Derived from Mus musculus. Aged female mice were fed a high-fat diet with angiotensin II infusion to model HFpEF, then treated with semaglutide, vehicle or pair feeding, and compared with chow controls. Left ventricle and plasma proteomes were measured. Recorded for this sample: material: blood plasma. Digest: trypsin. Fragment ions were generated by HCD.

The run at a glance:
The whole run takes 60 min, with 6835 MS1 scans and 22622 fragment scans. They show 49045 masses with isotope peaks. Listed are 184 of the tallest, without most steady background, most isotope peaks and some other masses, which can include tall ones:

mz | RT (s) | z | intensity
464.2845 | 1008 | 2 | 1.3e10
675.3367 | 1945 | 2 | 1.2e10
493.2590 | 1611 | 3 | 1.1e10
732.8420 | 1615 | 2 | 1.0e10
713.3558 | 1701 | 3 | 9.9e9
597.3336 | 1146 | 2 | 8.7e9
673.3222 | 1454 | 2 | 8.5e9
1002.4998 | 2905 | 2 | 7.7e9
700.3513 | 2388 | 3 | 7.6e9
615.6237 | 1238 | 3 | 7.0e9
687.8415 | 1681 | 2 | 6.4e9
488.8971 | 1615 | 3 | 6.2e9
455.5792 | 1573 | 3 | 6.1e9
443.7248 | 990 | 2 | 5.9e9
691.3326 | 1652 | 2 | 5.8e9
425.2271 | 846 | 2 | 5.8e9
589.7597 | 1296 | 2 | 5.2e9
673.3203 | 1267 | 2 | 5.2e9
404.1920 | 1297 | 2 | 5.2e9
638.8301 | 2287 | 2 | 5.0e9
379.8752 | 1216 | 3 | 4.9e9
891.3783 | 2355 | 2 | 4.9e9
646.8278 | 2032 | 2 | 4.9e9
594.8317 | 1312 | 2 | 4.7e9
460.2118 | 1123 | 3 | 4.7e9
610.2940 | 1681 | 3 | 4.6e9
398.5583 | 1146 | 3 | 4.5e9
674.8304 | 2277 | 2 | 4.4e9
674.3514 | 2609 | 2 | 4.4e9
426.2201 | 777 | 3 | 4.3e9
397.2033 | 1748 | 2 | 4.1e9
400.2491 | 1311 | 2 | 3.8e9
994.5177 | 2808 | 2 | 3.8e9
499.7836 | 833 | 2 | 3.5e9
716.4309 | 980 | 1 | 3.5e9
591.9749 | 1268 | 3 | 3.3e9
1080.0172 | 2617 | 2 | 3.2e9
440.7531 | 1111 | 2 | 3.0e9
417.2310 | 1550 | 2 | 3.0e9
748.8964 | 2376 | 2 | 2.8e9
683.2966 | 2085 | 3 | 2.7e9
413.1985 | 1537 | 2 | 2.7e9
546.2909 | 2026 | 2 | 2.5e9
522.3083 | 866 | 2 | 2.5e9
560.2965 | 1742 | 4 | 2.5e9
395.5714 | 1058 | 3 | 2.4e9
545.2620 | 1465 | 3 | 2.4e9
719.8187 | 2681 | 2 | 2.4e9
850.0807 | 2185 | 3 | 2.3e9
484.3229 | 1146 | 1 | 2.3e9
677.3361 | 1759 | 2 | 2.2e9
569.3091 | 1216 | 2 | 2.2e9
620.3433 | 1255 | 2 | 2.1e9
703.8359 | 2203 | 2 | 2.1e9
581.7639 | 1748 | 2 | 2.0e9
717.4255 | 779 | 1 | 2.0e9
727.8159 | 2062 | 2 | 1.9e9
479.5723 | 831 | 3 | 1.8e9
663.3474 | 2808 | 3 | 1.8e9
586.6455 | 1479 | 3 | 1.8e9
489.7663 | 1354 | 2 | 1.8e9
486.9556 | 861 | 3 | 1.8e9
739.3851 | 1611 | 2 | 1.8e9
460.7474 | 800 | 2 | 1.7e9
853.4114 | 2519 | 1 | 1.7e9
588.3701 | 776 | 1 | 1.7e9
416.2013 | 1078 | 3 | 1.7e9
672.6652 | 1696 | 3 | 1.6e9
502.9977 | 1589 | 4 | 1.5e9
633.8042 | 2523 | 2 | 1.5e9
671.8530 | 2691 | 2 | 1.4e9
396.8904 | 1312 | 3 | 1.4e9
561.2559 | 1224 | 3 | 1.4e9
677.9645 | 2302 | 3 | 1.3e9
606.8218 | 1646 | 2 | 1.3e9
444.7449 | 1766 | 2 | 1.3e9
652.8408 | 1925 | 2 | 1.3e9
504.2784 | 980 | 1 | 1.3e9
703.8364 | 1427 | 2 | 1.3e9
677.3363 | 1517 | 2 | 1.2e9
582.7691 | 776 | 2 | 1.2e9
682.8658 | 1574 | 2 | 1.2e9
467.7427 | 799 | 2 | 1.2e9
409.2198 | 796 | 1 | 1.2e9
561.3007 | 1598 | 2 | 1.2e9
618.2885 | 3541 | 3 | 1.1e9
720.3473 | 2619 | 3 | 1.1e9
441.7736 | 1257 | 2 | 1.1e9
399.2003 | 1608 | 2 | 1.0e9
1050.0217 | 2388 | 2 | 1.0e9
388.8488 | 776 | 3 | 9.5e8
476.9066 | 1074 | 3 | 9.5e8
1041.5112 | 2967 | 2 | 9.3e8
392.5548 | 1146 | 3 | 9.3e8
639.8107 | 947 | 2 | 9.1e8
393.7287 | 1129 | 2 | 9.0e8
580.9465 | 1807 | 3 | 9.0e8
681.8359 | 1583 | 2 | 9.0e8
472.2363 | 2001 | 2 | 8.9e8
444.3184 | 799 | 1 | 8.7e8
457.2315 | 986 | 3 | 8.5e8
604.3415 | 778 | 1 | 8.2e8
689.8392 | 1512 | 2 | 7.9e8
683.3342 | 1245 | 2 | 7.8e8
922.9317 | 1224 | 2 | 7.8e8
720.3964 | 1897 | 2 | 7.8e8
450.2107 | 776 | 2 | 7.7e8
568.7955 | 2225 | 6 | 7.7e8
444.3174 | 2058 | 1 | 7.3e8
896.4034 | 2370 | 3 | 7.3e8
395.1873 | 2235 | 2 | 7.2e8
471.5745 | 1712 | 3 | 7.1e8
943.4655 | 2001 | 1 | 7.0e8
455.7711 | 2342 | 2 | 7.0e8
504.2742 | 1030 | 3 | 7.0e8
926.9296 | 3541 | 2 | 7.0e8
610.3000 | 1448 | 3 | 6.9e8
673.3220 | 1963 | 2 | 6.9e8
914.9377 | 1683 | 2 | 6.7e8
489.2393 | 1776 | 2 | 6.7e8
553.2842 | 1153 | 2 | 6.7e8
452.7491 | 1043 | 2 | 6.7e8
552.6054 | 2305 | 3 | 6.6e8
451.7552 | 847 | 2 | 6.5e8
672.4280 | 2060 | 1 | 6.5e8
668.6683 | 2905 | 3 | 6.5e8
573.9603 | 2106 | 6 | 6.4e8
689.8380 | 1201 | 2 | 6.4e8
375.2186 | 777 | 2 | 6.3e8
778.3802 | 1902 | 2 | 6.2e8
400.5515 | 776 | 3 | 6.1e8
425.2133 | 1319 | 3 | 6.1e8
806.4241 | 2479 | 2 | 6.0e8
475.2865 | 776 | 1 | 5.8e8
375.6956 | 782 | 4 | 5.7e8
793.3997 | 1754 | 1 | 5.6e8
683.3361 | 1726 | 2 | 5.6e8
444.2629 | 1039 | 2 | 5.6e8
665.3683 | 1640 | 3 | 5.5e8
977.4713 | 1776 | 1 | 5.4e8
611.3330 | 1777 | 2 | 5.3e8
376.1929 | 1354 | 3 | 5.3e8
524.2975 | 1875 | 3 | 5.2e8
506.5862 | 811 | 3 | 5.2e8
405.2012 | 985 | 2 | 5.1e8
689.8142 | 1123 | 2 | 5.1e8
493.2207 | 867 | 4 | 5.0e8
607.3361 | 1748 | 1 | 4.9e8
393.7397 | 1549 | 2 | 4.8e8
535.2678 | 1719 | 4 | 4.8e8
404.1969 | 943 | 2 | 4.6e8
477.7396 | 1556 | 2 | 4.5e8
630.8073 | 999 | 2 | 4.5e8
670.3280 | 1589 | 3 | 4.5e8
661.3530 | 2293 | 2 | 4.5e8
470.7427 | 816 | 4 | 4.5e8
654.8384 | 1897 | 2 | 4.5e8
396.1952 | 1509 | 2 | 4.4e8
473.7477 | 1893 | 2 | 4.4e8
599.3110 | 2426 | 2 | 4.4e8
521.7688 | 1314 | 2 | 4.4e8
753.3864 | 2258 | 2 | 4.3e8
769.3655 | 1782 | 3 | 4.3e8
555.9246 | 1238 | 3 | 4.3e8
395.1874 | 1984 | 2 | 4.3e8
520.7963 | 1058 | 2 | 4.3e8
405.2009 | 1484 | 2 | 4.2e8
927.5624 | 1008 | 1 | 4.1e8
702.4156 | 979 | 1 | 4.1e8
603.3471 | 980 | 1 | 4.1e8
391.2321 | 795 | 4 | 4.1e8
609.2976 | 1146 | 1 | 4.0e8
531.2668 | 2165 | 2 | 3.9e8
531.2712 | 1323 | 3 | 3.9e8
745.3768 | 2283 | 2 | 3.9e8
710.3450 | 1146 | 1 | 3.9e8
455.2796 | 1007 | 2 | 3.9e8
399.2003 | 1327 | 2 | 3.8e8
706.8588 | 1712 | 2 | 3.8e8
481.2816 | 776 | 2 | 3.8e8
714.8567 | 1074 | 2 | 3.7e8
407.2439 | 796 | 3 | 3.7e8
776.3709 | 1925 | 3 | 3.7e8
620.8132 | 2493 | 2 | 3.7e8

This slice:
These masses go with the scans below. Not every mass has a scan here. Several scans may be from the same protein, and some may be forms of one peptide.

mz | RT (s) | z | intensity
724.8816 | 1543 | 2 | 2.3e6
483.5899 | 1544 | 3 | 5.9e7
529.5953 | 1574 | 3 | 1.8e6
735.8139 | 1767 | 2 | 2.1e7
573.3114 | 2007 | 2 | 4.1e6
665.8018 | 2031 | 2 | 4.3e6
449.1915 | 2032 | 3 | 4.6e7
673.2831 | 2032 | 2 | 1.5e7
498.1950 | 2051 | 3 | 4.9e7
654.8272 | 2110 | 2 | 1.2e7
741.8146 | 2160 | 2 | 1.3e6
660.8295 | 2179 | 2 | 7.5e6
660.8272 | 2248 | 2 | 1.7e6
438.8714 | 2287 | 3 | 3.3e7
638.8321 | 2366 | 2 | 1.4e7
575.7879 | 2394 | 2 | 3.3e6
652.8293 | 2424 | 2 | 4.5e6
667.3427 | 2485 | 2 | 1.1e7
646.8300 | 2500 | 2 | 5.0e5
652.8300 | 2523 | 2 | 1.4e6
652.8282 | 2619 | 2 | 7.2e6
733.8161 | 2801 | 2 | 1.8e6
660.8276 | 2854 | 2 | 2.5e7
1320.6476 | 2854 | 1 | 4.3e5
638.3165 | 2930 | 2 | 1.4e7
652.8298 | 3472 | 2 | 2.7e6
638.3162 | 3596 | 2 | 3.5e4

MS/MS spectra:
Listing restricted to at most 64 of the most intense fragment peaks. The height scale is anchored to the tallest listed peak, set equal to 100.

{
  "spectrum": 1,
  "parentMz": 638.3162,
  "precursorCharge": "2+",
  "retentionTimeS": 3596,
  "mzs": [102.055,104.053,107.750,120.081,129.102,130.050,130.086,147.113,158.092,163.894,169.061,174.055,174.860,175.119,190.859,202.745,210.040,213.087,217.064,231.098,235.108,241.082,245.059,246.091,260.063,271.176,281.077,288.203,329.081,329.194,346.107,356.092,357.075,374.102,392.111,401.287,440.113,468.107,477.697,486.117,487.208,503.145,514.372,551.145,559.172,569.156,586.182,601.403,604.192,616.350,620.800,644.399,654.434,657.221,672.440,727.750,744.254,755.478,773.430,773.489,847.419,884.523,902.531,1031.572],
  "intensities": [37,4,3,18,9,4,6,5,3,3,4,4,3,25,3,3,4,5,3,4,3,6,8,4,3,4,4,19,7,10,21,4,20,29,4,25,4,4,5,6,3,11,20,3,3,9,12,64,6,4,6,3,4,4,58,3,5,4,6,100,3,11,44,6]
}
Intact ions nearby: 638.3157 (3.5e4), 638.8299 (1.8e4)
Marked peaks:
y1+ +R: 175.119
y2+ +L: 288.203
y3+ +L: 401.287
y4+ +L: 514.372
y5+ +S: 601.403
y6+ +A: 672.440
y7+ +T: 773.489
y8+ +E: 902.531
y9+ +E: 1031.572
b2+ +M[Oxidation]N[Ammonia-loss]: 245.059
b3+ +E: 374.102
b4+ +E: 503.145
b5+ +T: 604.192
y1-NH3+: 158.092
y2-NH3+: 271.176
y6-H2O+: 654.434
y7-H2O+: 755.478
y8-H2O+: 884.523
b3-H2O+: 356.092
b3-NH3+: 357.075
b4-NH3+: 486.117
b5-H2O+: 586.182
b6-H2O+: 657.221
b7-H2O+: 744.254
a2+: 217.064
a3+: 346.107
internal ET-H2O: 213.087
internal ET: 231.098
Imm-E: 102.055
Imm-M: 104.053
First choice: M[Oxidation]N[Ammonia-loss]EETASLLLR
Certainty: 90%
From: Carboxylesterase 1C (Ces1c, P23953)

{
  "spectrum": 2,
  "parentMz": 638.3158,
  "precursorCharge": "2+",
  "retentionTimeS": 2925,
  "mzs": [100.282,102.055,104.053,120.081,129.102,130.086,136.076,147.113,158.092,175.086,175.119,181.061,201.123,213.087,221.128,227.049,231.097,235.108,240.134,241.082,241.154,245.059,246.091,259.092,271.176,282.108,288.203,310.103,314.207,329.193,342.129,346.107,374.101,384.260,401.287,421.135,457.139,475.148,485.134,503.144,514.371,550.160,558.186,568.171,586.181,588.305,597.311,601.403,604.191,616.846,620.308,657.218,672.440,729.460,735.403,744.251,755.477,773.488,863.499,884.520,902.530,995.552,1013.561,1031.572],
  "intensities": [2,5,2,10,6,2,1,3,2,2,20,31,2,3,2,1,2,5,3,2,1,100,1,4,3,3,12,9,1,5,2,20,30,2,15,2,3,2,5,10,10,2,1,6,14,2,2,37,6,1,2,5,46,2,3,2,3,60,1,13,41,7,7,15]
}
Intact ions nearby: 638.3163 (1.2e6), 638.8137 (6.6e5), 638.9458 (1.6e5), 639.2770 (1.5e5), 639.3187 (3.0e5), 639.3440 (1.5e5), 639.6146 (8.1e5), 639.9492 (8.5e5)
The same precursor as scan 1, but 11 min earlier. Shared peaks include scan 1's y2+, y3+, y4+, y5+, y6+, y7+, y8+ and y9+.
Marked peaks:
y1+ +R: 175.119
y2+ +L: 288.203
y3+ +L: 401.287
y4+ +L: 514.371
y5+ +S: 601.403
y6+ +A: 672.440
y7+ +T: 773.488
y8+ +E: 902.530
y9+ +E: 1031.572
b2+ +M[Oxidation]N[Ammonia-loss]: 245.059
b3+ +E: 374.101
b4+ +E: 503.144
b5+ +T: 604.191
y1-NH3+: 158.092
y2-NH3+: 271.176
y3-NH3+: 384.260
y7-H2O+: 755.477
y8-H2O+: 884.520
y9-H2O+: 1013.561
b2-CH4SO+: 181.061
b2-H2O+: 227.049
b3-CH4SO+: 310.103
b4-H2O+: 485.134
b5-H2O+: 586.181
b6-H2O+: 657.218
b7-H2O+: 744.251
a3+: 346.107
a4+: 475.148
internal SL: 201.123
internal ET-H2O: 213.087
internal ET: 231.097
internal EE-H2O: 241.082
internal EE: 259.092
internal SLL: 314.207
Imm-E: 102.055
Imm-M: 104.053
First choice: M[Oxidation]N[Ammonia-loss]EETASLLLR
Certainty: 90%
From: Carboxylesterase 1C (Ces1c, P23953)

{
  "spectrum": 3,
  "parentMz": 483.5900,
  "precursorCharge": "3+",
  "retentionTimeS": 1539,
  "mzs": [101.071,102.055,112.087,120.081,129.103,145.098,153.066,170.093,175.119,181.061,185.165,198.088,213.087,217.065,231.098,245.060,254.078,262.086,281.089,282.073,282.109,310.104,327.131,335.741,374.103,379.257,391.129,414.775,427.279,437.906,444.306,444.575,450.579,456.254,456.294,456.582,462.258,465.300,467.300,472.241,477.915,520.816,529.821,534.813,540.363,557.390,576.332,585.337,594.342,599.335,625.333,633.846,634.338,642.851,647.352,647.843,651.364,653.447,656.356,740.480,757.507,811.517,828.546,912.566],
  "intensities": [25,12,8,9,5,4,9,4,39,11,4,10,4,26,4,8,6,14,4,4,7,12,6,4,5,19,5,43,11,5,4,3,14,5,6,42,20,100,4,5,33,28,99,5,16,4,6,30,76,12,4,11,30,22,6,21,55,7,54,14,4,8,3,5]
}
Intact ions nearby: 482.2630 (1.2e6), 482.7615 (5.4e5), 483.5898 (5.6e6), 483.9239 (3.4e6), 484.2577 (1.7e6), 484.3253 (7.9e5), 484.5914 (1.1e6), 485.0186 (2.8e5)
Marked peaks:
y1+ +R: 175.119
y3+ +LR: 444.306
y4+ +L: 557.390
y5++ +L: 335.741
y6+ +S: 757.507
y6++: 379.257
y7+ +A: 828.546
y7++: 414.775
y8++ +T: 465.300
y9++ +E: 529.821
y10++ +E: 594.342
y11++ +N: 651.364
b2+ +M[Oxidation]N: 262.086
b3+ +E: 391.129
y3-NH3+: 427.279
y4-NH3+: 540.363
y5-NH3+: 653.447
y6-NH3+: 740.480
y7-NH3+: 811.517
y8-NH3+: 912.566
y8-H2O++: 456.294
y9-H2O++: 520.816
y10-H2O++: 585.337
y11-NH3++: 642.851
b2-CH4SO+: 198.088
b2-NH3+: 245.060
b3-CH4SO+: 327.131
b3-NH3+: 374.103
prec-CH4SO+++: 462.258
prec-NH3+++: 477.915
internal ET-H2O: 213.087
internal ET: 231.098
Imm-E: 102.055
Imm-R-NH3: 112.087
First choice: M[Oxidation]NEETASLLLRR
Certainty: 99%
From: Carboxylesterase 1C (Ces1c, P23953)

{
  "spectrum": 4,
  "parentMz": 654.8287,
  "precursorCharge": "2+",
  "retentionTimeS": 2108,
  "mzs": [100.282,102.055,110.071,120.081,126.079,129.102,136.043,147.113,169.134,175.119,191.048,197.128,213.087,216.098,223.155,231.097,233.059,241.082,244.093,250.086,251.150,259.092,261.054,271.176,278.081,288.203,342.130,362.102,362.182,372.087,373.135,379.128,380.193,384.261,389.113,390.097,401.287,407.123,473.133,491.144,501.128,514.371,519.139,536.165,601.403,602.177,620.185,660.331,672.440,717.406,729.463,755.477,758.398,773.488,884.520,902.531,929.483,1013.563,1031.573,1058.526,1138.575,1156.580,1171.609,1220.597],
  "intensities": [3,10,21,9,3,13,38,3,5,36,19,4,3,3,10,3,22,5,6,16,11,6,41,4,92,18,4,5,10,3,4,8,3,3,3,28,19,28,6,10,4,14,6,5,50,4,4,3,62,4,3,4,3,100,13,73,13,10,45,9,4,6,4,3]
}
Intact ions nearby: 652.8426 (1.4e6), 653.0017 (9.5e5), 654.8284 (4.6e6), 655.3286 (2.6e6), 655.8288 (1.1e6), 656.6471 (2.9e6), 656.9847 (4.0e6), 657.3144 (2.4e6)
Relative to scan 1, this peptide measures about 33.03 Da heavier. Recurring here: scan 1's y2+, y3+, y4+, y5+, y6+, y7+, y8+ and y9+. Shifted by that mass: that scan's b2+ to 278.081, b3+ to 407.123, b4+ to 536.165.
Marked peaks:
y1+ +R: 175.119
y2+ +L: 288.203
y3+ +L: 401.287
y4+ +L: 514.371
y5+ +S: 601.403
y6+ +A: 672.440
y7+ +T: 773.488
y8+ +E: 902.531
y9+ +E: 1031.573
b2+ +M[Dioxidation]N: 278.081
b3+ +E: 407.123
b4+ +E: 536.165
y2-NH3+: 271.176
y3-NH3+: 384.261
y7-H2O+: 755.477
y8-H2O+: 884.520
y9-H2O+: 1013.563
b2-NH3+: 261.054
b3-H2O+: 389.113
b3-NH3+: 390.097
b4-NH3+: 519.139
b5-NH3+: 620.185
a1+: 136.043
a2+: 250.086
a3+: 379.128
internal ET-H2O: 213.087
internal NE-CO: 216.098
internal ET: 231.097
internal EE-H2O: 241.082
internal NE: 244.093
internal EE: 259.092
internal NEE: 373.135
Imm-E: 102.055
First choice: M[Dioxidation]NEETASLLLR
Certainty: 85%
From: Carboxylesterase 1C (Ces1c, P23953)

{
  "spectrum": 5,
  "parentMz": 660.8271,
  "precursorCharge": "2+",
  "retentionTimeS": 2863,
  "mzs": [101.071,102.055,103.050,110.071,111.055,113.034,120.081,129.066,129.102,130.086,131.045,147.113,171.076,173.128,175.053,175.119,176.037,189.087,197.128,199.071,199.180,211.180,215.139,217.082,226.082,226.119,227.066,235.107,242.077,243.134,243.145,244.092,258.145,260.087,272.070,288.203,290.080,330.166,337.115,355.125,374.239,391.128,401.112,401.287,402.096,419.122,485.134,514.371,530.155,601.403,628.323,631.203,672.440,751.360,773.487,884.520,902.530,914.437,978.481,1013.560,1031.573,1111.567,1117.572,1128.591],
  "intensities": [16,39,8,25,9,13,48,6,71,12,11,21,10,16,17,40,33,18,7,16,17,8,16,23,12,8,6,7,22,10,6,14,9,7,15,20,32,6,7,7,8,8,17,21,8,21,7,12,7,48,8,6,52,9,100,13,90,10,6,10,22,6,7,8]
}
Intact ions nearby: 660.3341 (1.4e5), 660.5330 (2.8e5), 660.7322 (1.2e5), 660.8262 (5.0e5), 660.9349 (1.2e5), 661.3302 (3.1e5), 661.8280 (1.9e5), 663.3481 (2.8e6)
Relative to scan 1, the neutral mass is about 45.02 Da heavier. Shared peaks include that scan's y2+, y3+, y4+, y5+, y6+, y7+, y8+ and y9+. Shifted by that mass: scan 1's b2+ to 290.080, b3+ to 419.122.
Marked peaks:
y1+ +R: 175.119
y2+ +L: 288.203
y3+ +L: 401.287
y4+ +L: 514.371
y5+ +S: 601.403
y6+ +A: 672.440
y7+ +T: 773.487
y8+ +E: 902.530
y9+ +E: 1031.573
b1+ +[Formyl]-M[Oxidation]: 176.037
b2+ +N: 290.080
b3+ +E: 419.122
y8-H2O+: 884.520
y9-H2O+: 1013.560
y10-NH3+: 1128.591
b2-CH4SO+: 226.082
b2-H2O+: 272.070
b3-CH4SO+: 355.125
b3-H2O+: 401.112
b3-NH3+: 402.096
b4-H2O+: 530.155
b5-H2O+: 631.203
a3+: 391.128
internal NE: 244.092
Imm-E: 102.055
First choice: [Formyl]-M[Oxidation]NEETASLLLR
Certainty: 90%
From: Carboxylesterase 1C (Ces1c, P23953)

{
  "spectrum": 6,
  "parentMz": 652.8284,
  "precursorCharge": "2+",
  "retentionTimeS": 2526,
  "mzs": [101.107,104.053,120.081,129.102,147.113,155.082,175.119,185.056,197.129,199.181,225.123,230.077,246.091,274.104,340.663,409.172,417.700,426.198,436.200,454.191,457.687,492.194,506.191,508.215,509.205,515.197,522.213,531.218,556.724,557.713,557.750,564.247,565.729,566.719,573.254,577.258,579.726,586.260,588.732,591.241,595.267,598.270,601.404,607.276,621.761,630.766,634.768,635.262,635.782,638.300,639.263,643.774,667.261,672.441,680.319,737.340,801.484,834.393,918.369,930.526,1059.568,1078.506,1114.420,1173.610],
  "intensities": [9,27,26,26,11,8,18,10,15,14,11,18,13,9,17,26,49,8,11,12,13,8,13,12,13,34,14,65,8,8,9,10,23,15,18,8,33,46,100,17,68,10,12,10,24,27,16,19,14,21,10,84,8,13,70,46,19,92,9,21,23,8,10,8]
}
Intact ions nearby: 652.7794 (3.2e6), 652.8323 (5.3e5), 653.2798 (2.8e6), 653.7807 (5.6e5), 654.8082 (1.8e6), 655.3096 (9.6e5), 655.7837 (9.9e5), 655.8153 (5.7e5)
Marked peaks:
y1+ +R: 175.119
y5+: 601.404
y6+ +A: 672.441
y7+ +T[Formyl]: 801.484
y8+ +E: 930.526
y9+ +E: 1059.568
y10+ +N: 1173.610
b2+ +MN: 246.091
Imm-M: 104.053
First choice: MNEET[Formyl]ASLLLR
Certainty: 40%
From: Carboxylesterase 1C (Ces1c, P23953), if the peptide is right

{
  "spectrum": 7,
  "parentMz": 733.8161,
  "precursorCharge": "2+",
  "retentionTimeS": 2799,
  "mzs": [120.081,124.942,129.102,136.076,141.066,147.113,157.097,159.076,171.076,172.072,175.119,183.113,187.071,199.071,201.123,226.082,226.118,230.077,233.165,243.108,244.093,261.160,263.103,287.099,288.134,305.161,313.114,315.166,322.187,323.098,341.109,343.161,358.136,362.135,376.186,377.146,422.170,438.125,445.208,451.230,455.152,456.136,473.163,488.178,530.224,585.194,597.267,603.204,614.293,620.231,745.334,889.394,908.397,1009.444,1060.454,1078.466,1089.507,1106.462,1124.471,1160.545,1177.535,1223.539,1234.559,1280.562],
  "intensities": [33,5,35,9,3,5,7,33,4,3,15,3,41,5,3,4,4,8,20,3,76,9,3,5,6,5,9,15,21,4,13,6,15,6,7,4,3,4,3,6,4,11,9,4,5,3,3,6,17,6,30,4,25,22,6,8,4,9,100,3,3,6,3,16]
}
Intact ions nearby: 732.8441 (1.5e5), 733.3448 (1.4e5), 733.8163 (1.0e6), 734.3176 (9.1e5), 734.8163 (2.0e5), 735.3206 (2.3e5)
Marked peaks:
y1+ +R: 175.119
y2+ +F: 322.187
y3+ +E: 451.230
y4+ +Y: 614.293
y5+ +M: 745.334
y6+ +Y: 908.397
y7+ +T: 1009.444
y8+ +S[Formyl]: 1124.471
y9+ +V: 1223.539
y10+ +G: 1280.562
b2+ +DA: 187.071
b3+ +G: 244.093
b4+ +V: 343.161
y2-NH3+: 305.161
y4-NH3+: 597.267
y8-H2O+: 1106.462
b3-H2O+: 226.082
a2+: 159.076
a4+: 315.166
internal GV-CO: 129.102
internal GV: 157.097
Imm-F: 120.081
Imm-Y: 136.076
First choice: DAGVS[Formyl]TYMYEFR
Certainty: 90%
From: Carboxylesterase 1C (Ces1c, P23953)

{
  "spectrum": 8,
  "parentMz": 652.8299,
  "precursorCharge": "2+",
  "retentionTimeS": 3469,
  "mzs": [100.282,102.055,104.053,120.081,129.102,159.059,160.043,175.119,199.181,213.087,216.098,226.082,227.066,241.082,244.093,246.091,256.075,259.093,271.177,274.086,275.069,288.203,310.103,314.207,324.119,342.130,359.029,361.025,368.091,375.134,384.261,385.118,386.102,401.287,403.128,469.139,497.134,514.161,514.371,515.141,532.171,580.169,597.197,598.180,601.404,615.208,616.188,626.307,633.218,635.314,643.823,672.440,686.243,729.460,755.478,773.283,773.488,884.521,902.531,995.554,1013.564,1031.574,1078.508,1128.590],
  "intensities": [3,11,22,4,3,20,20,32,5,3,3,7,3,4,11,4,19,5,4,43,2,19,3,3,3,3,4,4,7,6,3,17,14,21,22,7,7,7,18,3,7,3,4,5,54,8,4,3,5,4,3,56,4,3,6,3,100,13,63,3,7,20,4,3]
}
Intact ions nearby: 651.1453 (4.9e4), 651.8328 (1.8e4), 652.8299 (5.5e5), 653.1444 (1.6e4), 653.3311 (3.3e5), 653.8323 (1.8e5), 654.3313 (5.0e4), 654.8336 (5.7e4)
Against scan 5, this peptide measures about 15.99 Da lighter. Recurring here: that scan's y2+, y3+, y4+, y5+, y6+, y7+, y8+ and y9+. Moved by the same mass: that scan's b1+ to 160.043, b2+ to 274.086, b3+ to 403.128.
Marked peaks:
y1+ +R: 175.119
y2+ +L: 288.203
y3+ +L: 401.287
y4+ +L: 514.371
y5+ +S: 601.404
y6+ +A: 672.440
y7+ +T: 773.488
y8+ +E: 902.531
y9+ +E: 1031.574
b1+ +[Formyl]-M: 160.043
b2+ +N: 274.086
b3+ +E: 403.128
b4+ +E: 532.171
b5+ +T: 633.218
y2-NH3+: 271.177
y3-NH3+: 384.261
y7-H2O+: 755.478
y8-H2O+: 884.521
y9-H2O+: 1013.564
y10-NH3+: 1128.590
b2-H2O+: 256.075
b3-H2O+: 385.118
b3-NH3+: 386.102
b4-H2O+: 514.161
b4-NH3+: 515.141
b5-H2O+: 615.208
b5-NH3+: 616.188
b6-H2O+: 686.243
b7-H2O+: 773.283
a2+: 246.091
a3+: 375.134
prec-H2O++: 643.823
internal NE-CO: 216.098
internal NE-H2O: 226.082
internal EE-H2O: 241.082
internal NE: 244.093
internal EE: 259.093
internal SLL: 314.207
Imm-E: 102.055
Imm-M: 104.053
First choice: [Formyl]-MNEETASLLLR
Certainty: 80%
From: Carboxylesterase 1C (Ces1c, P23953), if the peptide is right

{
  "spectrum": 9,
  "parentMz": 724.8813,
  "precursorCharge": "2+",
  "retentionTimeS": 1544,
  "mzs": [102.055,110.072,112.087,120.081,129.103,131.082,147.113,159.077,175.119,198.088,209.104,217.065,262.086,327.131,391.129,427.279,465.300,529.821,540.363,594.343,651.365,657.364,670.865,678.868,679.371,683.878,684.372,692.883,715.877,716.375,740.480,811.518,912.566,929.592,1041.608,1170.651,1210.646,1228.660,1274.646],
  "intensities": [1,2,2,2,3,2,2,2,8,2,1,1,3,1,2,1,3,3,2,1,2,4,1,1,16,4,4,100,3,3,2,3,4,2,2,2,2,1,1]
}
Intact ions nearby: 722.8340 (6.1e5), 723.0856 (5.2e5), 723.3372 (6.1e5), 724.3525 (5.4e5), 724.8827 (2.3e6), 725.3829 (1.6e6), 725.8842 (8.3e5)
The same neutral mass as scan 3, in a different charge state and at about the same time. Shared peaks include that scan's b2+, b3+, y1+, y8++, y9++, y10++ and y11++.
Marked peaks:
y1+ +R: 175.119
y8+: 929.592
y8++: 465.300
y9++ +E: 529.821
y10++ +E: 594.343
y11++ +N: 651.365
b2+ +M[Oxidation]N: 262.086
b3+ +E: 391.129
b11+: 1274.646
y3-NH3+: 427.279
y4-NH3+: 540.363
y6-NH3+: 740.480
y7-NH3+: 811.518
y8-NH3+: 912.566
y9-NH3+: 1041.608
y10-NH3+: 1170.651
b2-CH4SO+: 198.088
b3-CH4SO+: 327.131
b11-CH4SO+: 1210.646
prec-CH4SO++: 692.883
prec-H2O++: 715.877
prec-NH3++: 716.375
Imm-E: 102.055
Imm-R-NH3: 112.087
First choice: M[Oxidation]NEETASLLLRR
Certainty: 90%
From: Carboxylesterase 1C (Ces1c, P23953)

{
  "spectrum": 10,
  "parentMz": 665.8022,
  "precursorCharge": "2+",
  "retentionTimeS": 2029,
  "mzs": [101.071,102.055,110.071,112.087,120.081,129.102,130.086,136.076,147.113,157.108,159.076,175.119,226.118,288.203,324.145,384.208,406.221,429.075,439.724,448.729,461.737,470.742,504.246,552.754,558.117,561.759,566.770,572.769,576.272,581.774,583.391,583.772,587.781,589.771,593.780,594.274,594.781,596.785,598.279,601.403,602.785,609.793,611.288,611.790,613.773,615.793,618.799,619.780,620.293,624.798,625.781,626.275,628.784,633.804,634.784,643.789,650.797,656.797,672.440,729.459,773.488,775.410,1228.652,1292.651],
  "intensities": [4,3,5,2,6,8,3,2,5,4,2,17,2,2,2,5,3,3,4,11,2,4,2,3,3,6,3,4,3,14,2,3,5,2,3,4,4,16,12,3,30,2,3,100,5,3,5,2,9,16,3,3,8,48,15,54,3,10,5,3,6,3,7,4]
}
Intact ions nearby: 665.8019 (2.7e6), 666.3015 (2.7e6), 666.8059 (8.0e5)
Marked peaks:
y1+ +R: 175.119
y2+ +L: 288.203
y5+ +SLL: 601.403
y6+ +A: 672.440
y7+ +T: 773.488
b3+ +M[Oxidation]NE[Cation:Ca]: 429.075
b4+ +E: 558.117
y1-H2O+: 157.108
y5-H2O+: 583.391
y10-NH3++: 583.772
prec-CH4SO++: 633.804
prec-H2O++: 656.797
Imm-E: 102.055
Imm-R-NH3: 112.087
First choice: M[Oxidation]NEETASLLLR and a calcium ion in place of two protons (+37.947 Da), position not fixed by the fragments
Certainty: 40%
From: Carboxylesterase 1C (Ces1c, P23953), if the peptide is right

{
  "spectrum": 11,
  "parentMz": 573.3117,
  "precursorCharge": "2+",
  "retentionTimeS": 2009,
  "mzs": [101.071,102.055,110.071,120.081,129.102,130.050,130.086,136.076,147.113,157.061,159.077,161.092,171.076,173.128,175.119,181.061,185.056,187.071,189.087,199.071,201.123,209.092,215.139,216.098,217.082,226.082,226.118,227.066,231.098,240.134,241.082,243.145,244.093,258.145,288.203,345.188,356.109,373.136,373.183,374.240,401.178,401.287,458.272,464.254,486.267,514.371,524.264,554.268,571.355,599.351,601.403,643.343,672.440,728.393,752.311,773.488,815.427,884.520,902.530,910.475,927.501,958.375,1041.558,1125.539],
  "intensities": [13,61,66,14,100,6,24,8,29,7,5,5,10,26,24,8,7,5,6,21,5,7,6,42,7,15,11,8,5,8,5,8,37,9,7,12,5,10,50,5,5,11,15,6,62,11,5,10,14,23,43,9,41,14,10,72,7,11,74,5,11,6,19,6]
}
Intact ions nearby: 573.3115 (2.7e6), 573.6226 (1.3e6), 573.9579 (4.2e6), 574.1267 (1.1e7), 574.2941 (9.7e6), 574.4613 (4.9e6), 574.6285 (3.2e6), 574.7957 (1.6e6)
Against scan 4, the neutral mass is about 163.03 Da lighter. Recurring here: scan 4's y1+, y2+, y3+, y4+, y5+, y6+, y7+ and y8+. Shifted by that mass: scan 4's b3+ to 244.093 (b2+ here), b4+ to 373.136 (b3+ here).
Marked peaks:
y1+ +R: 175.119
y2+ +L: 288.203
y3+ +L: 401.287
y4+ +L: 514.371
y5+ +S: 601.403
y6+ +A: 672.440
y7+ +T: 773.488
y8+ +E: 902.530
b2+ +NE: 244.093
b3+ +E: 373.136
y8-H2O+: 884.520
b2-H2O+: 226.082
b2-NH3+: 227.066
b3-NH3+: 356.109
a2+: 216.098
Imm-E: 102.055
First choice: NEETASLLLR
Certainty: 99%
From: Carboxylesterase 1C (Ces1c, P23953)

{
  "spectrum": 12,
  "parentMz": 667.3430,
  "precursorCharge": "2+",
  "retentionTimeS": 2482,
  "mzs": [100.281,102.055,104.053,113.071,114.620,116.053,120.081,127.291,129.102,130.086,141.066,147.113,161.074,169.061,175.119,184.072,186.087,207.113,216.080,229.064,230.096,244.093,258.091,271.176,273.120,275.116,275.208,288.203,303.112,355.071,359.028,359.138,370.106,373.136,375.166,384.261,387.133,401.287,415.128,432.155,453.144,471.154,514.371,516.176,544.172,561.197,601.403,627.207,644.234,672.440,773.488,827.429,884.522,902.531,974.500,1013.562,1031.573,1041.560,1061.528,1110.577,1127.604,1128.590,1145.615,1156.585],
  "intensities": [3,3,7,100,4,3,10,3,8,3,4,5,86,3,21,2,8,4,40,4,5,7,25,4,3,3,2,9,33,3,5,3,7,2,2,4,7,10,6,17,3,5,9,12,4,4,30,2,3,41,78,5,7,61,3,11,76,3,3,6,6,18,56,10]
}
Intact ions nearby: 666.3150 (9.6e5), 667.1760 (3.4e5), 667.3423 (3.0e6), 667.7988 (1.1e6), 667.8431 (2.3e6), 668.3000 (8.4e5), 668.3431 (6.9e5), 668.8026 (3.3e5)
Relative to scan 4, this peptide measures about 25.03 Da heavier. The peaks in common include that scan's y2+, y3+, y4+, y5+, y6+, y7+, y8+ and y9+. Moved by the same mass: that scan's b2+ to 303.112, b3+ to 432.155, b4+ to 561.197.
Marked peaks:
y1+ +R: 175.119
y2+ +L: 288.203
y3+ +L: 401.287
y4+ +L: 514.371
y5+ +S: 601.403
y6+ +A: 672.440
y7+ +T: 773.488
y8+ +E: 902.531
y9+ +E: 1031.573
y10+ +N: 1145.615
b2+ +[Carbamidomethyl]-MN: 303.112
b3+ +E: 432.155
b4+ +E: 561.197
y2-NH3+: 271.176
y3-NH3+: 384.261
y8-H2O+: 884.522
y9-H2O+: 1013.562
y10-H2O+: 1127.604
y10-NH3+: 1128.590
b3-NH3+: 415.128
b4-NH3+: 544.172
b5-H2O+: 644.234
a1+: 161.074
a2+: 275.116
internal NE: 244.093
internal NEE: 373.136
Imm-E: 102.055
Imm-M: 104.053
First choice: [Carbamidomethyl]-MNEETASLLLR
Certainty: 90%
From: Carboxylesterase 1C (Ces1c, P23953)

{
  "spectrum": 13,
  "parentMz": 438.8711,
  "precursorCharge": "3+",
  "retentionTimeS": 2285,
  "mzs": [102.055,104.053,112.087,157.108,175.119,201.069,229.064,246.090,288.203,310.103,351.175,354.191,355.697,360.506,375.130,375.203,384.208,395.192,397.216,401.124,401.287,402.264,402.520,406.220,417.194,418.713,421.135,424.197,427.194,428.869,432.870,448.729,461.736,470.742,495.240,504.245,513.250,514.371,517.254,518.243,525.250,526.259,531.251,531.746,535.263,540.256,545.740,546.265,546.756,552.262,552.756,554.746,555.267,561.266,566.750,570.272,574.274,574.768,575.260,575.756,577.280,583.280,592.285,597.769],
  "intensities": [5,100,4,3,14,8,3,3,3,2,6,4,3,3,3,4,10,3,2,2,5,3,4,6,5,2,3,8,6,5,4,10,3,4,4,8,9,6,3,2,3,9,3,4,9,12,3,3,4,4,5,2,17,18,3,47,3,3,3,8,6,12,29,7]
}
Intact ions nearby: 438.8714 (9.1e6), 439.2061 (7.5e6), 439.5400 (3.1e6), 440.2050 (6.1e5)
Marked peaks: -
First choice: no peptide assigned

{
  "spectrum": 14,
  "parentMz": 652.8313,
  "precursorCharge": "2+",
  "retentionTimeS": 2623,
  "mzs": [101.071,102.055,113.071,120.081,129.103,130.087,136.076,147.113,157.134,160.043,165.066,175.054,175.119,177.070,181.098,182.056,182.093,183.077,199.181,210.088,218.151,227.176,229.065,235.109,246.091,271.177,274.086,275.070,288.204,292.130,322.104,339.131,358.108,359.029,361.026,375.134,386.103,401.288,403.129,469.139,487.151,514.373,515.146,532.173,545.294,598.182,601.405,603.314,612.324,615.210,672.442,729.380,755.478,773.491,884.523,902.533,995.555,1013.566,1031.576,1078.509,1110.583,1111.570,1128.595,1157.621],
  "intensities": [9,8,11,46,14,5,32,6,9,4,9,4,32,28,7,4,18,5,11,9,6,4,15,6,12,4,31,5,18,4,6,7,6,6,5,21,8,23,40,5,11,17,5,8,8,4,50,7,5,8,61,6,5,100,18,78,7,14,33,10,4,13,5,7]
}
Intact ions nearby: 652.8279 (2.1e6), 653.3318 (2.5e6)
Compared with scan 5, this peptide measures about 15.99 Da lighter. Shared peaks include that scan's y2+, y3+, y4+, y5+, y6+, y7+, y8+ and y9+. Shifted by that mass: that scan's b1+ to 160.043, b2+ to 274.086, b3+ to 403.129.
Marked peaks:
y1+ +R: 175.119
y2+ +L: 288.204
y3+ +L: 401.288
y4+ +L: 514.373
y5+ +S: 601.405
y6+ +A: 672.442
y7+ +T: 773.491
y8+ +E: 902.533
y9+ +E: 1031.576
b1+ +[Formyl]-M: 160.043
b2+ +N: 274.086
b3+ +E: 403.129
b4+ +E: 532.173
y2-NH3+: 271.177
y7-H2O+: 755.478
y8-H2O+: 884.523
y9-H2O+: 1013.566
y10-NH3+: 1128.595
b3-NH3+: 386.103
b4-NH3+: 515.146
b5-H2O+: 615.210
a2+: 246.091
a3+: 375.134
internal LL-CO: 199.181
internal LL: 227.176
Imm-E: 102.055
First choice: [Formyl]-MNEETASLLLR
Certainty: 90%
From: Carboxylesterase 1C (Ces1c, P23953)

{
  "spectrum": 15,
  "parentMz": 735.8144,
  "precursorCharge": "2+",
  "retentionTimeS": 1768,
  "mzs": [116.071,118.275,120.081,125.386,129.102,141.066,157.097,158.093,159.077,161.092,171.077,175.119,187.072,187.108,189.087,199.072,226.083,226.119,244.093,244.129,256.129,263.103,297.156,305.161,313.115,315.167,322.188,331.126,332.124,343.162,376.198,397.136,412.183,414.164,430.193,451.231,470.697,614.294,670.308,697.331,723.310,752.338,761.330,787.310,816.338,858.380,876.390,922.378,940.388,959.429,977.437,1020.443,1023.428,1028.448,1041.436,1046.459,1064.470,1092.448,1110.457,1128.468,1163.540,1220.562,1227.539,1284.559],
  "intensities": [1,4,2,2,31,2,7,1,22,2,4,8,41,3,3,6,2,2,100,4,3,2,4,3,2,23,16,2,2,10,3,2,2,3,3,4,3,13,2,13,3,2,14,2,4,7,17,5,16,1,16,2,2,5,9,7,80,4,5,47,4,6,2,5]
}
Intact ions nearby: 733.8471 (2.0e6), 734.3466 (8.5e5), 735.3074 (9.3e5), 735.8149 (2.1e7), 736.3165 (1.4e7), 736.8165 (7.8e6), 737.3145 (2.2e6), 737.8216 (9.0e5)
Against scan 7, the neutral mass is about 4.00 Da heavier. The peaks in common include scan 7's b2+, b3+, b4+, y1+, y2+, y3+ and y4+. Moved by the same mass: that scan's y8+ to 1128.468, y9+ to 1227.539, y10+ to 1284.559.
Marked peaks:
y1+ +R: 175.119
y2+ +F: 322.188
y3+ +E: 451.231
y4+ +Y: 614.294
y6+ +YM[Dioxidation]: 940.388
y6++: 470.697
y7+ +T: 1041.436
y8+ +S: 1128.468
y9+ +V: 1227.539
y10+ +G: 1284.559
b2+ +DA: 187.072
b3+ +G: 244.093
b4+ +V: 343.162
b5+ +S: 430.193
y1-NH3+: 158.093
y2-NH3+: 305.161
y6-H2O+: 922.378
y7-H2O+: 1023.428
y8-H2O+: 1110.457
b3-H2O+: 226.083
b5-H2O+: 412.183
a2+: 159.077
a4+: 315.167
internal GV-CO: 129.102
internal GV: 157.097
internal ST-CO: 161.092
internal ST-H2O: 171.077
internal VS: 187.108
internal ST: 189.087
internal GVS-H2O: 226.119
internal GVS: 244.129
Imm-F: 120.081
First choice: DAGVSTYM[Dioxidation]YEFR
Certainty: 90%
From: Carboxylesterase 1C (Ces1c, P23953)

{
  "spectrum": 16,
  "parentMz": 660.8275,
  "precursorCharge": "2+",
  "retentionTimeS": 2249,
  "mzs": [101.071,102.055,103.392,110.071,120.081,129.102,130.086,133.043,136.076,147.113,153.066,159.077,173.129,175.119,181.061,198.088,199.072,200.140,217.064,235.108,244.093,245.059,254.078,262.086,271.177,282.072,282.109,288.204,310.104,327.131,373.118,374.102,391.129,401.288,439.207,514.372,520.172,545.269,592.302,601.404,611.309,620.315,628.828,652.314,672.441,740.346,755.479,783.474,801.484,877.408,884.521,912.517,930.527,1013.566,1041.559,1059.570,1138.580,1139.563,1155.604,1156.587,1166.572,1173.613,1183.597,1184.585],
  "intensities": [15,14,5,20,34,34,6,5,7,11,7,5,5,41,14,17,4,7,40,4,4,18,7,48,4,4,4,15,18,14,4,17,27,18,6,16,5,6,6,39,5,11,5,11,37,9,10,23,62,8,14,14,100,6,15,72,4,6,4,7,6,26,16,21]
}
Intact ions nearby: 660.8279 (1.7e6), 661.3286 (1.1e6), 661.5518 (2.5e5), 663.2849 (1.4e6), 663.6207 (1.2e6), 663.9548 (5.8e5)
The same precursor as scan 5, but 10 min earlier. A modification may sit on another residue here, which would move the fragments between the two sites. The peaks in common include scan 5's y1+, y2+, y3+, y4+, y5+ and y6+.
Marked peaks:
y1+ +R: 175.119
y2+ +L: 288.204
y3+ +L: 401.288
y4+ +L: 514.372
y5+ +S: 601.404
y6+ +A: 672.441
y7+ +T[Formyl]: 801.484
y8+ +E: 930.527
y9+ +E: 1059.570
y10+ +N: 1173.613
b2+ +M[Oxidation]N: 262.086
b3+ +E: 391.129
b4+ +E: 520.172
y2-NH3+: 271.177
y7-H2O+: 783.474
y8-H2O+: 912.517
y9-H2O+: 1041.559
y10-H2O+: 1155.604
y10-NH3+: 1156.587
b2-CH4SO+: 198.088
b2-NH3+: 245.059
b3-CH4SO+: 327.131
b3-H2O+: 373.118
b3-NH3+: 374.102
prec-CH4SO++: 628.828
prec-NH3++: 652.314
internal AS: 159.077
internal NE: 244.093
Imm-E: 102.055
First choice: M[Oxidation]NEET[Formyl]ASLLLR
Certainty: 90%
From: Carboxylesterase 1C (Ces1c, P23953)

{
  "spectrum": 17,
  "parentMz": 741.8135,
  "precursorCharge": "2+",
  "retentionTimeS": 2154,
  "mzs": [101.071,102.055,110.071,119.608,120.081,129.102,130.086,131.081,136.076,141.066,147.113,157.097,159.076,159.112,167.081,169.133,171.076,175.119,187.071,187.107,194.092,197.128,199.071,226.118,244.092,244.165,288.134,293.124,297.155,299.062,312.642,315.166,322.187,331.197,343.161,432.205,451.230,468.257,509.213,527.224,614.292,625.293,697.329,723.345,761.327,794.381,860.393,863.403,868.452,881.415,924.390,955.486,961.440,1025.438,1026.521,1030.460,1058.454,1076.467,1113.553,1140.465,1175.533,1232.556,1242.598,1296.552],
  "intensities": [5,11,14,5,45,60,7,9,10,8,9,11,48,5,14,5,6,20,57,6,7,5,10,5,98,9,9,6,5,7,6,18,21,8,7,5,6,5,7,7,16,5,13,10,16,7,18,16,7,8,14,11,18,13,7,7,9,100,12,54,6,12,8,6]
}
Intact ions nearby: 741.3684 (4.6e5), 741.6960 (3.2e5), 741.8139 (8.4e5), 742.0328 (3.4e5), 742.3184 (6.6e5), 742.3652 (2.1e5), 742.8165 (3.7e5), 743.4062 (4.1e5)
Compared with scan 7, this peptide measures about 15.99 Da heavier. The peaks in common include scan 7's b2+, b3+, b4+, y1+, y2+, y3+ and y4+. Moved by the same mass: that scan's y5+ to 761.327, y6+ to 924.390, y7+ to 1025.438, y8+ to 1140.465, y10+ to 1296.552.
Marked peaks:
y1+ +R: 175.119
y2+ +F: 322.187
y3+ +E: 451.230
y4+ +Y: 614.292
y5+ +M[Oxidation]: 761.327
y6+ +Y: 924.390
y7+ +T: 1025.438
y8+ +S[Formyl]: 1140.465
y10+ +GV: 1296.552
b2+ +DA: 187.071
b3+ +G: 244.092
b4+ +V: 343.161
y5-CH4SO+: 697.329
y6-CH4SO+: 860.393
y7-CH4SO+: 961.440
y8-CH4SO+: 1076.467
y9-CH4SO+: 1175.533
y10-CH4SO+: 1232.556
a2+: 159.076
a4+: 315.166
internal GV-CO: 129.102
internal GV: 157.097
Imm-E: 102.055
Imm-F: 120.081
Imm-Y: 136.076
First choice: DAGVS[Formyl]TYM[Oxidation]YEFR
Certainty: 90%
From: Carboxylesterase 1C (Ces1c, P23953)

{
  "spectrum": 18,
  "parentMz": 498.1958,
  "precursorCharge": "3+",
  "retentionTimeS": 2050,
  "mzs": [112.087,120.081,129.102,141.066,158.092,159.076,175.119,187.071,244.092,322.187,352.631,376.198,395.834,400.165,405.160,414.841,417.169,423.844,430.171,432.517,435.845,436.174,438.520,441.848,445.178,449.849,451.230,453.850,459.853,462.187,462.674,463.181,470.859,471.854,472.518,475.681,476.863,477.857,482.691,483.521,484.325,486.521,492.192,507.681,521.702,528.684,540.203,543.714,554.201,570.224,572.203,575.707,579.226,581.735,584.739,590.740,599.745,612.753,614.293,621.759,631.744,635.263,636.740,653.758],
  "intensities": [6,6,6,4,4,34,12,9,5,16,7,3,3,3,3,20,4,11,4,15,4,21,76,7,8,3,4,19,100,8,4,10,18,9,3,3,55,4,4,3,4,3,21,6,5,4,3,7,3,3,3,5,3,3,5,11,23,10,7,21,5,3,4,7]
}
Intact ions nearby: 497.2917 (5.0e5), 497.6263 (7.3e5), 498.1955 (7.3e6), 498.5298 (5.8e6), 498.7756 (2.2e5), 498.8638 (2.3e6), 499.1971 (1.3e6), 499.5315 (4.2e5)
Marked peaks: -
First choice: none found

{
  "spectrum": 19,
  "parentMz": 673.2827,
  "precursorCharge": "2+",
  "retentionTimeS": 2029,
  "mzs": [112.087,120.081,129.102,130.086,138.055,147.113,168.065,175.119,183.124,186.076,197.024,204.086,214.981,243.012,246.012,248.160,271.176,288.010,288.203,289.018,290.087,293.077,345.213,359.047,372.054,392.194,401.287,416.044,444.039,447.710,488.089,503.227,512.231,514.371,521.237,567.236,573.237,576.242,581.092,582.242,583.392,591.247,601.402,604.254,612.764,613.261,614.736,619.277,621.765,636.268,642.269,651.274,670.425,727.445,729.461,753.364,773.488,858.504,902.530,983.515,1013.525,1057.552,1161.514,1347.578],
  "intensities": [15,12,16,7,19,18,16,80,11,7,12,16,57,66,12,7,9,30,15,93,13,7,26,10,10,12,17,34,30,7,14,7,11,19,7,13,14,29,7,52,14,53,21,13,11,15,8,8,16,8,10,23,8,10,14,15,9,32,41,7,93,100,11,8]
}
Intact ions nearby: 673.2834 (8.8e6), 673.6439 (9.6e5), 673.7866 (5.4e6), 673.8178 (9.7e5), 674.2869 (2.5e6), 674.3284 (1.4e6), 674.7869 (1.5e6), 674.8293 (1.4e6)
Relative to scan 12, the neutral mass is about 11.88 Da heavier. Recurring here: scan 12's y1+, y2+, y3+, y4+, y5+, y7+ and y8+. Shifted by that mass: scan 12's b3+ to 444.039.
Marked peaks:
y1+ +R: 175.119
y2+ +L: 288.203
y3+ +L: 401.287
y4+ +L: 514.371
y5+ +S: 601.402
y7+ +TA: 773.488
y8+ +E: 902.530
b3+ +M[Oxidation]NE[Cation:Fe]: 444.039
y2-NH3+: 271.176
y5-H2O+: 583.392
a3+: 416.044
Imm-R-NH3: 112.087
First choice: M[Oxidation]NEETASLLLR plus an iron(III) ion in place of three protons (+52.911 Da), site not determined
Certainty: 90%
From: Carboxylesterase 1C (Ces1c, P23953)

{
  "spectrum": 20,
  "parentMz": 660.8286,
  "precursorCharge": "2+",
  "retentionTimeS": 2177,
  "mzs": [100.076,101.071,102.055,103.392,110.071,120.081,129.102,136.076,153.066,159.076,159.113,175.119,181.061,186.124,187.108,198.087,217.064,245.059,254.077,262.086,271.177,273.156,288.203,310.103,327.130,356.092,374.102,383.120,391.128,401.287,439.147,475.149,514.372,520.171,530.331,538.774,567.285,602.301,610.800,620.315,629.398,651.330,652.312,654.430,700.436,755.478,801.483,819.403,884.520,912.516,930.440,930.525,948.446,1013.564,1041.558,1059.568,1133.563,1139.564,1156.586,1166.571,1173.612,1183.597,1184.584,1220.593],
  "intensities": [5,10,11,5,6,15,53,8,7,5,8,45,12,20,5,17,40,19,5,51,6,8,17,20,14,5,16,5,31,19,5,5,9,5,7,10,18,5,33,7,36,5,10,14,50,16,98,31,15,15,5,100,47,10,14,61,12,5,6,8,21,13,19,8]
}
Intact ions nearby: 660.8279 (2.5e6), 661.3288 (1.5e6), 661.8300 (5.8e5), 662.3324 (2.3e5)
The same precursor as scan 16. A modification may sit on another residue here, which would move the fragments between the two sites. The peaks in common include scan 16's y1+, y2+, y3+, y4+, y7+, y8+, y9+ and y10+.
Marked peaks:
y1+ +R: 175.119
y2+ +L: 288.203
y3+ +L: 401.287
y4+ +L: 514.372
y5+ +S[Formyl]: 629.398
y6+ +A: 700.436
y7+ +T: 801.483
y8+ +E: 930.525
y9+ +E: 1059.568
y10+ +N: 1173.612
b2+ +M[Oxidation]N: 262.086
b3+ +E: 391.128
b4+ +E: 520.171
y2-NH3+: 271.177
y8-H2O+: 912.516
y9-H2O+: 1041.558
y10-NH3+: 1156.586
b2-CH4SO+: 198.087
b2-NH3+: 245.059
b3-CH4SO+: 327.130
b3-NH3+: 374.102
prec-NH3++: 652.312
Imm-E: 102.055
First choice: M[Oxidation]NEETAS[Formyl]LLLR
Certainty: 90%
From: Carboxylesterase 1C (Ces1c, P23953)

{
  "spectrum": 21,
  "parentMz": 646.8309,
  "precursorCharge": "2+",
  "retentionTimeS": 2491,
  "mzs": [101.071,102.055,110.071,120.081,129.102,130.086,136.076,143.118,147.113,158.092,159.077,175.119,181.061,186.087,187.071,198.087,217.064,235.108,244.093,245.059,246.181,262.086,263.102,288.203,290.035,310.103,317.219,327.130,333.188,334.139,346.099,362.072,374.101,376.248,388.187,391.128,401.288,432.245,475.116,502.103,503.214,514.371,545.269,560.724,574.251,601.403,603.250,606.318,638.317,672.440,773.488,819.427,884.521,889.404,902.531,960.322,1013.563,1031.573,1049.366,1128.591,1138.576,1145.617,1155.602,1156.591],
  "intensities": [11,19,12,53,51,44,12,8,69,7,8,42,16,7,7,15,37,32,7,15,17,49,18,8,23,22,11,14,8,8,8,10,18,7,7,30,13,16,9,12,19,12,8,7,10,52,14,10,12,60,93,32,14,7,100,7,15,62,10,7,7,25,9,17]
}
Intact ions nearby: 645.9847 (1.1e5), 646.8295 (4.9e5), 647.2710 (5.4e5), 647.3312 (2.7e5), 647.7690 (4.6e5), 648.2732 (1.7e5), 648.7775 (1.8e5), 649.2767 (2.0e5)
Against scan 1, the neutral mass is about 17.03 Da heavier. Recurring here: that scan's y2+, y3+, y4+, y5+, y6+, y7+, y8+ and y9+. Shifted by that mass: that scan's b2+ to 262.086, b3+ to 391.128.
Marked peaks:
y1+ +R: 175.119
y2+ +L: 288.203
y3+ +L: 401.288
y4+ +L: 514.371
y5+ +S: 601.403
y6+ +A: 672.440
y7+ +T: 773.488
y8+ +E: 902.531
y9+ +E: 1031.573
y10+ +N: 1145.617
b2+ +M[Oxidation]N: 262.086
b3+ +E: 391.128
y1-NH3+: 158.092
y8-H2O+: 884.521
y9-H2O+: 1013.563
y10-NH3+: 1128.591
b2-CH4SO+: 198.087
b2-NH3+: 245.059
b3-CH4SO+: 327.130
b3-NH3+: 374.101
prec-NH3++: 638.317
internal AS: 159.077
internal NE: 244.093
Imm-E: 102.055
First choice: M[Oxidation]NEETASLLLR
Certainty: 99%
From: Carboxylesterase 1C (Ces1c, P23953)

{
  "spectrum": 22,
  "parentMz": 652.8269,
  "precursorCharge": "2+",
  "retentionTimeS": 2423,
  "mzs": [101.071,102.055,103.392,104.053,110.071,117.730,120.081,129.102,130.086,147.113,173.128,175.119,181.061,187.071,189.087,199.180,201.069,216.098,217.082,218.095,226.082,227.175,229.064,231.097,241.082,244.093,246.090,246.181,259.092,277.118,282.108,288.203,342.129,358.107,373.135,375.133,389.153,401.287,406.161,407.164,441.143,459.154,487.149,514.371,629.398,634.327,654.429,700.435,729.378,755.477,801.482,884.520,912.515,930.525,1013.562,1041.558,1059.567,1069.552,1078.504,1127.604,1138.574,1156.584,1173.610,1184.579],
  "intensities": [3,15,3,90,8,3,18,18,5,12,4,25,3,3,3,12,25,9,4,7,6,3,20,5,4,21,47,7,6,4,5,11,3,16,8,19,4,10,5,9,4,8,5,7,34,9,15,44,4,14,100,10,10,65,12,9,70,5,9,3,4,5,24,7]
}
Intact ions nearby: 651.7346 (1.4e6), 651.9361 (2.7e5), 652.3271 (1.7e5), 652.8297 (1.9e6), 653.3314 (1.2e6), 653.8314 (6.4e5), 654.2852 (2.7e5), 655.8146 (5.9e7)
The same precursor as scan 14, but 3 min earlier. A modification may sit on another residue here, which would move the fragments between the two sites. Shared peaks include scan 14's y1+, y2+, y3+ and y4+.
Marked peaks:
y1+ +R: 175.119
y2+ +L: 288.203
y3+ +L: 401.287
y4+ +L: 514.371
y5+ +S[Formyl]: 629.398
y6+ +A: 700.435
y7+ +T: 801.482
y8+ +E: 930.525
y9+ +E: 1059.567
y10+ +N: 1173.610
b2+ +MN: 246.090
b3+ +E: 375.133
y8-H2O+: 912.515
y9-H2O+: 1041.558
y10-NH3+: 1156.584
b2-NH3+: 229.064
b3-NH3+: 358.107
b4-NH3+: 487.149
a2+: 218.095
internal AS[Formyl]: 187.071
internal LL-CO: 199.180
internal NE-CO: 216.098
internal NE-H2O: 226.082
internal LL: 227.175
internal ET: 231.097
internal EE-H2O: 241.082
internal NE: 244.093
internal EE: 259.092
internal NEE: 373.135
Imm-E: 102.055
Imm-M: 104.053
First choice: MNEETAS[Formyl]LLLR
Certainty: 90%
From: Carboxylesterase 1C (Ces1c, P23953)

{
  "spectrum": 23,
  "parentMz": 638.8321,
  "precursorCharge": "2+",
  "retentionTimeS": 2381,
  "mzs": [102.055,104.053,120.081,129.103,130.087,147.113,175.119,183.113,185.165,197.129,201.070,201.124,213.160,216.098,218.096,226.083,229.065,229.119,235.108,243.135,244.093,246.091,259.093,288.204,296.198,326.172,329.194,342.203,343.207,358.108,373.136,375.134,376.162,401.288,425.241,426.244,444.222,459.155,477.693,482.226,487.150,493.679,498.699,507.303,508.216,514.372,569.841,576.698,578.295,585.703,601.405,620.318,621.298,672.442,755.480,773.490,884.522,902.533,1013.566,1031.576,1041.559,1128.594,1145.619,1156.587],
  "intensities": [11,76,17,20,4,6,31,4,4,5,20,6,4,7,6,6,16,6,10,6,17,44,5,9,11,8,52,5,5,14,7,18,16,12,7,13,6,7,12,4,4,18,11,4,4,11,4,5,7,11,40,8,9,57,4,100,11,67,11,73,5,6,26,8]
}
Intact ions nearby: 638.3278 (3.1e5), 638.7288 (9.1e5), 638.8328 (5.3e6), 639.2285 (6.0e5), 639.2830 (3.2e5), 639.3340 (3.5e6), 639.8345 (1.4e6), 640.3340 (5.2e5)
Against scan 12, the neutral mass is about 57.02 Da lighter. The peaks in common include scan 12's y3+, y4+, y5+, y6+, y7+, y8+, y9+ and y10+. Moved by the same mass: that scan's b2+ to 246.091, b3+ to 375.134.
Marked peaks:
y1+ +R: 175.119
y2+ +L: 288.204
y3+ +L: 401.288
y4+ +L: 514.372
y5+ +S: 601.405
y6+ +A: 672.442
y7+ +T: 773.490
y8+ +E: 902.533
y9+ +E: 1031.576
y10+ +N: 1145.619
b2+ +MN: 246.091
b3+ +E: 375.134
y7-H2O+: 755.480
y8-H2O+: 884.522
y9-H2O+: 1013.566
y10-NH3+: 1128.594
b2-NH3+: 229.065
b3-NH3+: 358.108
b4-NH3+: 487.150
a2+: 218.096
internal SL-H2O: 183.113
internal SL: 201.124
internal NE-CO: 216.098
internal NE-H2O: 226.083
internal NE: 244.093
internal EE: 259.093
internal NEE: 373.136
Imm-E: 102.055
Imm-M: 104.053
First choice: MNEETASLLLR
Certainty: 99%
From: Carboxylesterase 1C (Ces1c, P23953)

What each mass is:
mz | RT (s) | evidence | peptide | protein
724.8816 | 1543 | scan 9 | M[Oxidation]NEETASLLLRR | Ces1c
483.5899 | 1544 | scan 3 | M[Oxidation]NEETASLLLRR | Ces1c
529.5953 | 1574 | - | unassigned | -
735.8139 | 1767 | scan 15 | DAGVSTYM[Dioxidation]YEFR | Ces1c
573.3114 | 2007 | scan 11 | NEETASLLLR | Ces1c
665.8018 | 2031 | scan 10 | M[Oxidation]NEETASLLLR + a calcium ion in place of two protons (+37.947 Da) (site open) (only a guess) | Ces1c, if the peptide is right
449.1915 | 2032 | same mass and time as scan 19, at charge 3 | M[Oxidation]NEETASLLLR, carrying an iron(III) ion in place of three protons (+52.911 Da) at an undetermined site | Ces1c
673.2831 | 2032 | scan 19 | M[Oxidation]NEETASLLLR, carrying an iron(III) ion in place of three protons (+52.911 Da) at an undetermined site | Ces1c
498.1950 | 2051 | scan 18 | unassigned | -
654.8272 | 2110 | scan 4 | M[Dioxidation]NEETASLLLR | Ces1c
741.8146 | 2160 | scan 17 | DAGVS[Formyl]TYM[Oxidation]YEFR | Ces1c
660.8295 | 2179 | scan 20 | M[Oxidation]NEETAS[Formyl]LLLR | Ces1c
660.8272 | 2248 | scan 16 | M[Oxidation]NEET[Formyl]ASLLLR | Ces1c
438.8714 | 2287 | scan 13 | unassigned | -
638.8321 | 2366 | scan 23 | MNEETASLLLR | Ces1c
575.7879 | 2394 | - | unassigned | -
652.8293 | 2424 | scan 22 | MNEETAS[Formyl]LLLR | Ces1c
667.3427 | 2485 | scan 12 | [Carbamidomethyl]-MNEETASLLLR | Ces1c
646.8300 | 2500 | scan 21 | M[Oxidation]NEETASLLLR | Ces1c
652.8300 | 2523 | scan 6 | MNEET[Formyl]ASLLLR (only a guess) | Ces1c, if the peptide is right
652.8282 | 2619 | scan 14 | [Formyl]-MNEETASLLLR | Ces1c
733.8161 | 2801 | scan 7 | DAGVS[Formyl]TYMYEFR | Ces1c
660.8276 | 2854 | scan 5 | [Formyl]-M[Oxidation]NEETASLLLR | Ces1c
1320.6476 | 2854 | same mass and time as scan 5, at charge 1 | [Formyl]-M[Oxidation]NEETASLLLR | Ces1c
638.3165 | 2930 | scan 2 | M[Oxidation]N[Ammonia-loss]EETASLLLR | Ces1c
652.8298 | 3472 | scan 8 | [Formyl]-MNEETASLLLR (uncertain) | Ces1c, if the peptide is right
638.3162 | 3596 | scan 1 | M[Oxidation]N[Ammonia-loss]EETASLLLR | Ces1c

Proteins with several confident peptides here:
- Scans 1, 2, 3, 4, 5, 7, 9, 11, 12, 14, 15, 16, 17, 19, 20, 21, 22 and 23: 4 peptides of Carboxylesterase 1C (Ces1c, P23953). These scans cover residues 360-371 and 426-437 of its 554 residues. Scans 6, 8 and 10 may belong here too.